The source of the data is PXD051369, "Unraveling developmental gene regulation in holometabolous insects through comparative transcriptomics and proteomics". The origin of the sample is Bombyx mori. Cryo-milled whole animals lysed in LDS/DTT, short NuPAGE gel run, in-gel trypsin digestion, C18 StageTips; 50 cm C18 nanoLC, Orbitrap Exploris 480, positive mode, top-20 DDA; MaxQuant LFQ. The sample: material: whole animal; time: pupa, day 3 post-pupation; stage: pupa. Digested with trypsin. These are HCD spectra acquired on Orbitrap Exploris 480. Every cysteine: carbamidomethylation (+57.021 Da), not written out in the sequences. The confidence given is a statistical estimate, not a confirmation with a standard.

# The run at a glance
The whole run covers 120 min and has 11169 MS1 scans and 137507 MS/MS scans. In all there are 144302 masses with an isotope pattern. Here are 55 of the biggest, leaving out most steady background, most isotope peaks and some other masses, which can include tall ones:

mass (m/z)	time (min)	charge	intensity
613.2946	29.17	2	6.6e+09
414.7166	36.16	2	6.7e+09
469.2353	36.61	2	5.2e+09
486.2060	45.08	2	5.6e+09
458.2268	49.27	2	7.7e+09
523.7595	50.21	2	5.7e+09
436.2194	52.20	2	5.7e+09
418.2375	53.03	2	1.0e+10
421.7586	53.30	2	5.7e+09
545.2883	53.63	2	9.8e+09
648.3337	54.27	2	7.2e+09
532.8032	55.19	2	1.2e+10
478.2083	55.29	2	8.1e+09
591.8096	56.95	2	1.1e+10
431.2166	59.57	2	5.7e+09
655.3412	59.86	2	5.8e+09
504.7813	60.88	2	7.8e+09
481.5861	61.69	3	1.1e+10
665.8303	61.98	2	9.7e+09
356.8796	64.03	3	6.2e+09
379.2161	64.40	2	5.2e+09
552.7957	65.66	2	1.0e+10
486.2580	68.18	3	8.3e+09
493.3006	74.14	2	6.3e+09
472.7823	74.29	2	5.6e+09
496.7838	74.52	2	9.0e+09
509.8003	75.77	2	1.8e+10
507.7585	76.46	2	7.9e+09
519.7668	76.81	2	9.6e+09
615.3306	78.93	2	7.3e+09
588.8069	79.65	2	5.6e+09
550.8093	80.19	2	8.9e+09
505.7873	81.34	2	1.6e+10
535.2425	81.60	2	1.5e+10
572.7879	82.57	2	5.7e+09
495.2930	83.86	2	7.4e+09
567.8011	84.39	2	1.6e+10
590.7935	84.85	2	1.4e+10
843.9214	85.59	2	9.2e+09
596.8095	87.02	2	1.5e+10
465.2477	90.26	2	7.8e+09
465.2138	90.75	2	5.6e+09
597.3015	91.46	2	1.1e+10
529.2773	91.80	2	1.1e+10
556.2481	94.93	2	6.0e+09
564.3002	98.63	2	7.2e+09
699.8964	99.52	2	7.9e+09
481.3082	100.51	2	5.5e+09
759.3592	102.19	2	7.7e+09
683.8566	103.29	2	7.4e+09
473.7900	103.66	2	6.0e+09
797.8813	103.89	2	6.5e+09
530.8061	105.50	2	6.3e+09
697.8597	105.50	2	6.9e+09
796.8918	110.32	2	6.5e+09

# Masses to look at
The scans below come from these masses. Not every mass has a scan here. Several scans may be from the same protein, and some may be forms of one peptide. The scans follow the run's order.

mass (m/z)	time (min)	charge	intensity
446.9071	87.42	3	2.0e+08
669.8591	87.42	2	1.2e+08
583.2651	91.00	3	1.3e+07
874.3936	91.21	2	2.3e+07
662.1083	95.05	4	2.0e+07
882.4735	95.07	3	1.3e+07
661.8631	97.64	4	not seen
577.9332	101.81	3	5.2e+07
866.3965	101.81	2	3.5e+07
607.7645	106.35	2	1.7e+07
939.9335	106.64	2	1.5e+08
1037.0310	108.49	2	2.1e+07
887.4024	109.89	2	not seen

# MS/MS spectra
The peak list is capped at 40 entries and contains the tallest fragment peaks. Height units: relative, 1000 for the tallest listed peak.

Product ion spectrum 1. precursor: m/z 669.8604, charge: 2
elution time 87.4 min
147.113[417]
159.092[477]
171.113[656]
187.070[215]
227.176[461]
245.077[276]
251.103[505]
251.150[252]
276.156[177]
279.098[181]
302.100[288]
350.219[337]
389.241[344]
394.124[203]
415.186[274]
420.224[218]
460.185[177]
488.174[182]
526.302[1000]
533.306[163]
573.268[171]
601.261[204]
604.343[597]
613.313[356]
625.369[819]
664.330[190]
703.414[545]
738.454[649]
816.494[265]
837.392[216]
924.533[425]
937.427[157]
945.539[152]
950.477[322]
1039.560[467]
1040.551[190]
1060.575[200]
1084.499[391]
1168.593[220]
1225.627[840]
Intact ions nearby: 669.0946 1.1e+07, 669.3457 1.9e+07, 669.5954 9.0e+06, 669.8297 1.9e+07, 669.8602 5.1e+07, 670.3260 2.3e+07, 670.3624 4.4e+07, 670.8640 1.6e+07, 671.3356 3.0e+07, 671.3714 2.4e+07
Explained peaks:
m/z 147.113: y1
m/z 276.156: y2
m/z 389.241: y3
m/z 526.302: y4
m/z 625.369: y5
m/z 738.454: y6
m/z 924.533: y7
m/z 1039.560: y8
m/z 1168.593: y9
m/z 1225.627: y10
m/z 613.313: y10^2
m/z 171.113: b2
m/z 415.186: b4
m/z 601.261: b5
m/z 950.477: b8
m/z 573.268: a5
m/z 187.070: int(GE)
m/z 245.077: int(ED)
m/z 251.150: int(HL)
m/z 302.100: int(GED)
m/z 350.219: int(IVH)
m/z 159.092: imm(W)
Peptide matches:
  IGEDWIVHLEK: 0.99
From: Alpha-1,4 glucan phosphorylase (100144545, B2CMB5)
Probable second peptide in the scan: DYDELVALSSAR (2+), giving b2 279.098, b3 394.124, y4 420.224, y5 533.306, y6 604.343, y7 703.414, y8 816.494, y9 945.539

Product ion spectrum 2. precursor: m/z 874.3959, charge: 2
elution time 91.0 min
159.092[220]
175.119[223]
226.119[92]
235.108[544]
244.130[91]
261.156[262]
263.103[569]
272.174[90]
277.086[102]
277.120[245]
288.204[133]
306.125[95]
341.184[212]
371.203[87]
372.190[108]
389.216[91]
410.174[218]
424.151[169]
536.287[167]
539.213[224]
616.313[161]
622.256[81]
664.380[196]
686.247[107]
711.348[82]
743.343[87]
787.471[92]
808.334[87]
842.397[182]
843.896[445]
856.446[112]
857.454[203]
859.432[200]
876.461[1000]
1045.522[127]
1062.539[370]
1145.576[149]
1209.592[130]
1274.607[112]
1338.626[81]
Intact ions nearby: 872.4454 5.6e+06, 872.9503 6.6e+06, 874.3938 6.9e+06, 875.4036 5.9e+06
Explained peaks:
m/z 261.156: y2
m/z 389.216: y3
m/z 536.287: y4
m/z 664.380: y5
m/z 876.461: y7
m/z 1062.539: y8
m/z 1209.592: y9
m/z 1338.626: y10
m/z 743.343: y11^2
m/z 263.103: b2
m/z 410.174: b3
m/z 539.213: b4
m/z 686.247: b5
m/z 244.130: y2-NH3
m/z 371.203: y3-H2O
m/z 372.190: y3-NH3
m/z 859.432: y7-NH3
m/z 1045.522: y8-NH3
m/z 1145.576: y9-CH4SO
m/z 711.348: y11-CH4SO^2
m/z 622.256: b5-CH4SO
m/z 808.334: b6-CH4SO
m/z 235.108: a2
m/z 842.397: prec-CH4SO^2
m/z 277.086: int(EM[+15.9949])
m/z 277.120: int(FE)
m/z 341.184: int(PDK)
m/z 616.313: int(PDKFQ)
m/z 159.092: imm(W)
Peptide matches:
  DFFEM[+15.9949]WPDKFQNK: 0.99
From: Alpha-1,4 glucan phosphorylase (100144545, B2CMB5)

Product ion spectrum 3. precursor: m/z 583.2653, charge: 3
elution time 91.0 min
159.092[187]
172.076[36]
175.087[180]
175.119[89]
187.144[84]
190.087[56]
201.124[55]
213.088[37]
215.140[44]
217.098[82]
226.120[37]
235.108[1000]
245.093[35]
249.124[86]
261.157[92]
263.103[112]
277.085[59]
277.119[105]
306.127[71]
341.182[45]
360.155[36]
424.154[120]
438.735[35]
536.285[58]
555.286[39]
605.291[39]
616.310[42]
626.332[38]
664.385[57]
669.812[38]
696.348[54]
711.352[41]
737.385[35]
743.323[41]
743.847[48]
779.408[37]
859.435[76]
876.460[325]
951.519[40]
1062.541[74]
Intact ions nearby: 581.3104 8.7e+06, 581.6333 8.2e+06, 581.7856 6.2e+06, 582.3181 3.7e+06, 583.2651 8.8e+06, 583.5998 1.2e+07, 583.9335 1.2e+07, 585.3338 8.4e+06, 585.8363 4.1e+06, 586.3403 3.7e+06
The same neutral mass as scan 2, in a different charge state and at about the same time. Recurring here: scan 2's b2, y2, y4, y5, y7 and y8.
Explained peaks:
m/z 261.157: y2
m/z 536.285: y4
m/z 664.385: y5
m/z 779.408: y6
m/z 876.460: y7
m/z 438.735: y7^2
m/z 1062.541: y8
m/z 605.291: y9^2
m/z 669.812: y10^2
m/z 263.103: b2
m/z 859.435: y7-NH3
m/z 245.093: b2-H2O
m/z 235.108: a2
m/z 213.088: int(PD)
m/z 249.124: int(FE-CO)
m/z 277.085: int(EM[+15.9949])
m/z 277.119: int(FE)
m/z 341.182: int(PDK)
m/z 424.154: int(FEM[+15.9949])
m/z 616.310: int(PDKFQ)
m/z 159.092: imm(W)
Peptide matches:
  DFFEM[+15.9949]WPDKFQNK: 0.99
From: Alpha-1,4 glucan phosphorylase (100144545, B2CMB5)

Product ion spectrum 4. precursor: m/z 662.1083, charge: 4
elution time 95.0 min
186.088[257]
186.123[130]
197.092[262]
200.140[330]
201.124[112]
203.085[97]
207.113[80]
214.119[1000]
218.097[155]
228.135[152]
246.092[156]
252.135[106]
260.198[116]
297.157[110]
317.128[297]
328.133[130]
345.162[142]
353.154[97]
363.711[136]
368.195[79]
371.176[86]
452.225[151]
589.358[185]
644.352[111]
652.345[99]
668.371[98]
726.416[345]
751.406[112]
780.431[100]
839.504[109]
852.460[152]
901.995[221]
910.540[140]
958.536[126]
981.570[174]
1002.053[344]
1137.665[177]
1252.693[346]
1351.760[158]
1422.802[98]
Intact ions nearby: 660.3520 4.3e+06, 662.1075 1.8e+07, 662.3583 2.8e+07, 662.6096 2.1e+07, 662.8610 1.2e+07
Explained peaks:
m/z 260.198: y2
m/z 589.358: y5
m/z 726.416: y6
m/z 363.711: y6^2
m/z 839.504: y7
m/z 910.540: y8
m/z 981.570: y9
m/z 1137.665: y11
m/z 1252.693: y12
m/z 1351.760: y13
m/z 1422.802: y14
m/z 780.431: y15^2
m/z 852.460: y17^2
m/z 901.995: y18^2
m/z 958.536: y19^2
m/z 1002.053: y20^2
m/z 668.371: y20^3
m/z 214.119: b2
m/z 345.162: b3
m/z 197.092: b2-NH3
m/z 328.133: b3-NH3
m/z 186.123: a2
m/z 186.088: int(AN)
m/z 200.140: int(NL-CO)
m/z 201.124: int(LS)
m/z 203.085: int(MA)
m/z 218.097: int(NM-CO)
m/z 228.135: int(NL)
m/z 246.092: int(NM)
m/z 317.128: int(NMA)
Peptide matches:
  VNMANLSIVGSHAVN[+0.9840]GVAAIHSEILK: 0.99
From: Alpha-1,4 glucan phosphorylase (100144545, B2CMB5)

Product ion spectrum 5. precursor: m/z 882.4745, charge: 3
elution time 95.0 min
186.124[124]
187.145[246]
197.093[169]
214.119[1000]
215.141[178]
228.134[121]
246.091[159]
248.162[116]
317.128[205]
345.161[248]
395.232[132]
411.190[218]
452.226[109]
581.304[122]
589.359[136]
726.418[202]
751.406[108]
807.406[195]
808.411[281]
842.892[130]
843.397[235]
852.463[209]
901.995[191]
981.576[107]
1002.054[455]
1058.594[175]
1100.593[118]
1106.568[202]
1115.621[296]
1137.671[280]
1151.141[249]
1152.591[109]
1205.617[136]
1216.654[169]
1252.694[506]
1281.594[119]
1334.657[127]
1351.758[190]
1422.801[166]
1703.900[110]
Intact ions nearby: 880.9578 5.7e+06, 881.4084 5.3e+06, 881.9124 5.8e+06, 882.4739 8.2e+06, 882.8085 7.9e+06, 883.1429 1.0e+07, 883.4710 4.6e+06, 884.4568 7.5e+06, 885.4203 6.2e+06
Same neutral mass as scan 4, at another charge and at about the same time. Shared peaks include that scan's y9, y11, y12, y13, y14, y17^2, y18^2 and y20^2.
Explained peaks:
m/z 187.145: y3^2
m/z 589.359: y5
m/z 726.418: y6
m/z 981.576: y9
m/z 1137.671: y11
m/z 1252.694: y12
m/z 1351.758: y13
m/z 1422.801: y14
m/z 1703.900: y17
m/z 852.463: y17^2
m/z 901.995: y18^2
m/z 1002.054: y20^2
m/z 1058.594: y21^2
m/z 1115.621: y22^2
m/z 1151.141: y23^2
m/z 1216.654: y24^2
m/z 214.119: b2
m/z 345.161: b3
m/z 197.093: b2-NH3
m/z 1205.617: b12-H2O
m/z 186.124: a2
m/z 228.134: int(NL)
m/z 246.091: int(NM)
m/z 317.128: int(NMA)
Peptide matches:
  VNMANLSIVGSHAVN[+0.9840]GVAAIHSEILK: 0.99
From: Alpha-1,4 glucan phosphorylase (100144545, B2CMB5)

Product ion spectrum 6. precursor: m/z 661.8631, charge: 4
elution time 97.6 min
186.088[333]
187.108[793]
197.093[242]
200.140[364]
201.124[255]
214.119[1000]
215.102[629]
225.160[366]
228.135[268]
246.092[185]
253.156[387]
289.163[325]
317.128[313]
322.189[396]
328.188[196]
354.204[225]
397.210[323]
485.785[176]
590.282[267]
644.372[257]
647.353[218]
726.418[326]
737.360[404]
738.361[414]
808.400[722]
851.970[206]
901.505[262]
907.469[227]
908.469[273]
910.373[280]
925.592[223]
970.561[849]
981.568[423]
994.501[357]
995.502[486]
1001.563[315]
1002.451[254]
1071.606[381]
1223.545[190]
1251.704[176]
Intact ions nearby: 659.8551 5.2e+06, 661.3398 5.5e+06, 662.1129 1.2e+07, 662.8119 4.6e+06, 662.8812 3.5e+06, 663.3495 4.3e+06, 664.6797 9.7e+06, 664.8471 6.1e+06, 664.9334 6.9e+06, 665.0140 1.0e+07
Against scan 5, the neutral mass is about 0.98 Da lighter. Recurring here: scan 5's b2, y6 and y9. Shifted by that mass, divided by the ion's charge: that scan's y12 to 1251.704, y17^2 to 851.970, y18^2 to 901.505, y20^2 to 1001.563.
Explained peaks:
m/z 726.418: y6
m/z 981.568: y9
m/z 1251.704: y12
m/z 851.970: y17^2
m/z 901.505: y18^2
m/z 1001.563: y20^2
m/z 214.119: b2
m/z 197.093: b2-NH3
m/z 228.135: int(GVA)
m/z 317.128: int(NMA)
m/z 322.189: int(AIH)
Peptide matches:
  VNMANLSIVGSHAVNGVAAIHSEILK: 0.90
From: Alpha-1,4 glucan phosphorylase (100144545, B2CMB5)
Probable second peptide in the scan: DVLSVAFSVDNR (2+), giving b2 215.102, y2 289.163, b3 328.188, y6 737.360, y7 808.400, y8 907.469, y9 994.501

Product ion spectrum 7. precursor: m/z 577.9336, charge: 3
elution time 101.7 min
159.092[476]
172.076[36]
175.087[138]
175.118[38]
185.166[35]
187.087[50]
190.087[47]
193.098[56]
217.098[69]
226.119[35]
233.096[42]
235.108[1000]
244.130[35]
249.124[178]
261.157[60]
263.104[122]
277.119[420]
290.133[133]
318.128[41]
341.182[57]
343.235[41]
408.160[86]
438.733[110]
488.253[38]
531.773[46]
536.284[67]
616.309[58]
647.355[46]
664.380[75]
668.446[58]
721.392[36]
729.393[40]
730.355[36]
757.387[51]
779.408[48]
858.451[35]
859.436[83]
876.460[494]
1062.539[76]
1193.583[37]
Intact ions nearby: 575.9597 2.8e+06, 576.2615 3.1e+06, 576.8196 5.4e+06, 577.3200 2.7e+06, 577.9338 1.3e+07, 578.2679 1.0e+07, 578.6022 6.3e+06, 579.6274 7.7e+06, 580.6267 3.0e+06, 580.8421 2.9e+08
Against scan 3, the neutral mass is about 16.00 Da lighter. Shared peaks include that scan's b2, y2, y4, y5, y6, y7, y7^2 and y8.
Explained peaks:
m/z 261.157: y2
m/z 536.284: y4
m/z 664.380: y5
m/z 779.408: y6
m/z 876.460: y7
m/z 438.733: y7^2
m/z 1062.539: y8
m/z 531.773: y8^2
m/z 1193.583: y9
m/z 263.104: b2
m/z 244.130: y2-NH3
m/z 647.355: y5-NH3
m/z 858.451: y7-H2O
m/z 859.436: y7-NH3
m/z 235.108: a2
m/z 249.124: int(FE-CO)
m/z 277.119: int(FE)
m/z 290.133: int(MW-CO)
m/z 318.128: int(MW)
m/z 341.182: int(PDK)
m/z 408.160: int(FEM)
m/z 488.253: int(PDKF)
m/z 616.309: int(PDKFQ)
m/z 730.355: int(PDKFQN)
m/z 159.092: imm(W)
Peptide matches:
  DFFEMWPDKFQNK: 0.99
From: Alpha-1,4 glucan phosphorylase (100144545, B2CMB5)

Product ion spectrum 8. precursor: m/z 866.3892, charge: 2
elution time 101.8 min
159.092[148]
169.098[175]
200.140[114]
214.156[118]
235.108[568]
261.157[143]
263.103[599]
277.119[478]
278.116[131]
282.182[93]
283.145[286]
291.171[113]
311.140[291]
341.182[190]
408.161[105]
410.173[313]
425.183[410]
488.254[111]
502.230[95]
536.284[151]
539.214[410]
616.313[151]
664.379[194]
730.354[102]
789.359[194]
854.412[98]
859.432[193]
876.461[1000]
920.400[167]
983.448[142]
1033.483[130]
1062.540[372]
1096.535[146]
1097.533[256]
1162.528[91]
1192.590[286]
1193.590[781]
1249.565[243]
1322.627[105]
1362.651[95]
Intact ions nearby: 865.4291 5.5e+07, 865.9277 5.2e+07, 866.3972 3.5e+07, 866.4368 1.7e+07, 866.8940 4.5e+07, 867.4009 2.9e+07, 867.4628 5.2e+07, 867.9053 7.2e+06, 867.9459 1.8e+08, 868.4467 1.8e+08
Same neutral mass as scan 7, in a different charge state and at about the same time. The peaks in common include that scan's b2, y2, y4, y5, y7, y8 and y9.
Explained peaks:
m/z 261.157: y2
m/z 536.284: y4
m/z 664.379: y5
m/z 876.461: y7
m/z 1062.540: y8
m/z 1193.590: y9
m/z 1322.627: y10
m/z 263.103: b2
m/z 410.173: b3
m/z 539.214: b4
m/z 859.432: y7-NH3
m/z 235.108: a2
m/z 277.119: int(FE)
m/z 341.182: int(PDK)
m/z 408.161: int(FEM)
m/z 488.254: int(PDKF)
m/z 616.313: int(PDKFQ)
m/z 730.354: int(PDKFQN)
m/z 159.092: imm(W)
Peptide matches:
  DFFEMWPDKFQNK: 0.90
From: Alpha-1,4 glucan phosphorylase (100144545, B2CMB5)

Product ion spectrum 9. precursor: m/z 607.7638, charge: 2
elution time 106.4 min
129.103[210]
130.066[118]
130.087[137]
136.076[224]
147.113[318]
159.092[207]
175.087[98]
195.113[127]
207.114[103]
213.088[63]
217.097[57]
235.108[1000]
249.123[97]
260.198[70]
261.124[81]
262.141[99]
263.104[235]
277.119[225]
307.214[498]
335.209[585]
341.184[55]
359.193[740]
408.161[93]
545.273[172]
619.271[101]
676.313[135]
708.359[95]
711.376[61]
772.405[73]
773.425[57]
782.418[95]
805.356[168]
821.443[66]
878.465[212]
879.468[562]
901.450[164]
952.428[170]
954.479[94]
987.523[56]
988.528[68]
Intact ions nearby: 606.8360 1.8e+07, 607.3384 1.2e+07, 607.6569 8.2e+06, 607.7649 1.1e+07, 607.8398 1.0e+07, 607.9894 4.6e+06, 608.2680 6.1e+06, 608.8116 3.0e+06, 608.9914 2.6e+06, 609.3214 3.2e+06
Compared with scan 7, this peptide measures about 517.27 Da lighter. The peaks in common include scan 7's b2. Moved by the same mass: that scan's y5 to 147.113 (y1 here), y6 to 262.141 (y2 here), y7 to 359.193 (y3 here), y8 to 545.273 (y4 here), y9 to 676.313 (y5 here).
Explained peaks:
m/z 147.113: y1
m/z 262.141: y2
m/z 359.193: y3
m/z 545.273: y4
m/z 676.313: y5
m/z 805.356: y6
m/z 952.428: y7
m/z 263.104: b2
m/z 129.103: y1-H2O
m/z 130.087: y1-NH3
m/z 341.184: y3-H2O
m/z 235.108: a2
m/z 213.088: int(PD)
m/z 249.123: int(FE-CO)
m/z 277.119: int(FE)
m/z 408.161: int(FEM)
m/z 159.092: imm(W)
Peptide matches:
  DFFEMWPDK: 0.99
From: Alpha-1,4 glucan phosphorylase (100144545, B2CMB5)

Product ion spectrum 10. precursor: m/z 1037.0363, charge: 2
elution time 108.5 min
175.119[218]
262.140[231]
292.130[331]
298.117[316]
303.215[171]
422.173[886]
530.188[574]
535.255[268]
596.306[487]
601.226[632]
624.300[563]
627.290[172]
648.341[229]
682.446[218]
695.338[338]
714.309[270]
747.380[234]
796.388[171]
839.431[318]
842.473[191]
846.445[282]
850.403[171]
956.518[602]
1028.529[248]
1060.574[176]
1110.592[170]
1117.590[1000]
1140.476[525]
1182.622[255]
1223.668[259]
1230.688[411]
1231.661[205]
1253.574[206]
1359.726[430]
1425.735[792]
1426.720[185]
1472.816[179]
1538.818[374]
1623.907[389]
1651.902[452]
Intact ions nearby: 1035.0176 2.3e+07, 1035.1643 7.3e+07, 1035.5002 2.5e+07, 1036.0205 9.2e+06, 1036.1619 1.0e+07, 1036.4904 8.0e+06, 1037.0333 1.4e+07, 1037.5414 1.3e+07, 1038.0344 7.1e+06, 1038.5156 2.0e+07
Explained peaks:
m/z 262.140: y2
m/z 422.173: y3
m/z 535.255: y4
m/z 648.341: y5
m/z 850.403: y7
m/z 682.446: b5
m/z 842.473: b6
m/z 956.518: b7
m/z 1110.592: b9
m/z 1223.668: b10
m/z 1425.735: b12
m/z 1538.818: b13
m/z 1651.902: b14
m/z 1623.907: a14
m/z 1028.529: prec-NH3^2
Peptide matches:
  RWLLLCNPGLSDLICDK: 0.99
From: Alpha-1,4 glucan phosphorylase (100144545, B2CMB5)

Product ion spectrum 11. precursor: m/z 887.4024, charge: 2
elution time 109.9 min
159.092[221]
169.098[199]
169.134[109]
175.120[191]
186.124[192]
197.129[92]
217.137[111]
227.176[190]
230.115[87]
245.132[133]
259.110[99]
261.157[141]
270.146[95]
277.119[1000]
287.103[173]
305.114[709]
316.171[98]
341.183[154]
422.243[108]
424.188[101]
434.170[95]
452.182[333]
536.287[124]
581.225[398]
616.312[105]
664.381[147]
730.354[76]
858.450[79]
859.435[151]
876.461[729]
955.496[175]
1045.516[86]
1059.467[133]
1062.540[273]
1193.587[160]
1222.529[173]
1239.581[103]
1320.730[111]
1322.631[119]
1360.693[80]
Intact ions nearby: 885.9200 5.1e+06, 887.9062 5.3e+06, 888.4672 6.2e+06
Relative to scan 7, the neutral mass is about 42.01 Da heavier. Shared peaks include scan 7's y2, y4, y5, y7, y8 and y9. Shifted by that mass: that scan's b2 to 305.114.
Explained peaks:
m/z 261.157: y2
m/z 536.287: y4
m/z 664.381: y5
m/z 876.461: y7
m/z 1062.540: y8
m/z 1193.587: y9
m/z 1322.631: y10
m/z 305.114: b2
m/z 452.182: b3
m/z 581.225: b4
m/z 858.450: y7-H2O
m/z 859.435: y7-NH3
m/z 1045.516: y8-NH3
m/z 287.103: b2-H2O
m/z 434.170: b3-H2O
m/z 277.119: a2
m/z 424.188: a3
m/z 341.183: int(PDK)
m/z 616.312: int(PDKFQ)
m/z 730.354: int(PDKFQN)
m/z 159.092: imm(W)
Peptide matches:
  [+42.0106]-DFFEMWPDKFQNK: 0.85
From: Alpha-1,4 glucan phosphorylase (100144545, B2CMB5)

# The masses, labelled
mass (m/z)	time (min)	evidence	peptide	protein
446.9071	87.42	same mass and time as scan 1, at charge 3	IGEDWIVHLEK	Alpha-1,4 glucan phosphorylase (B2CMB5)
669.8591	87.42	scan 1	IGEDWIVHLEK	Alpha-1,4 glucan phosphorylase (B2CMB5)
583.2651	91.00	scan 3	DFFEM[+15.9949]WPDKFQNK	Alpha-1,4 glucan phosphorylase (B2CMB5)
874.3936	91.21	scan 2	DFFEM[+15.9949]WPDKFQNK	Alpha-1,4 glucan phosphorylase (B2CMB5)
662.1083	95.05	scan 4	VNMANLSIVGSHAVN[+0.9840]GVAAIHSEILK	Alpha-1,4 glucan phosphorylase (B2CMB5)
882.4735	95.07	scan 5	VNMANLSIVGSHAVN[+0.9840]GVAAIHSEILK	Alpha-1,4 glucan phosphorylase (B2CMB5)
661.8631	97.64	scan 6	VNMANLSIVGSHAVNGVAAIHSEILK	Alpha-1,4 glucan phosphorylase (B2CMB5)
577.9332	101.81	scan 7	DFFEMWPDKFQNK	Alpha-1,4 glucan phosphorylase (B2CMB5)
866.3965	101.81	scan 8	DFFEMWPDKFQNK	Alpha-1,4 glucan phosphorylase (B2CMB5)
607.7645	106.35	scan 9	DFFEMWPDK	Alpha-1,4 glucan phosphorylase (B2CMB5)
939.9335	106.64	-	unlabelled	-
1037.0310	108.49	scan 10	RWLLLCNPGLSDLICDK	Alpha-1,4 glucan phosphorylase (B2CMB5)
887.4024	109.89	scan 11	[+42.0106]-DFFEMWPDKFQNK	Alpha-1,4 glucan phosphorylase (B2CMB5)

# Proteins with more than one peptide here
- Scans 1, 2, 3, 4, 5, 6, 7, 8, 9, 10 and 11: 5 peptides of Alpha-1,4 glucan phosphorylase (100144545, B2CMB5). These scans cover residues 439-464, 470-482 and 490-517 of its 841 residues.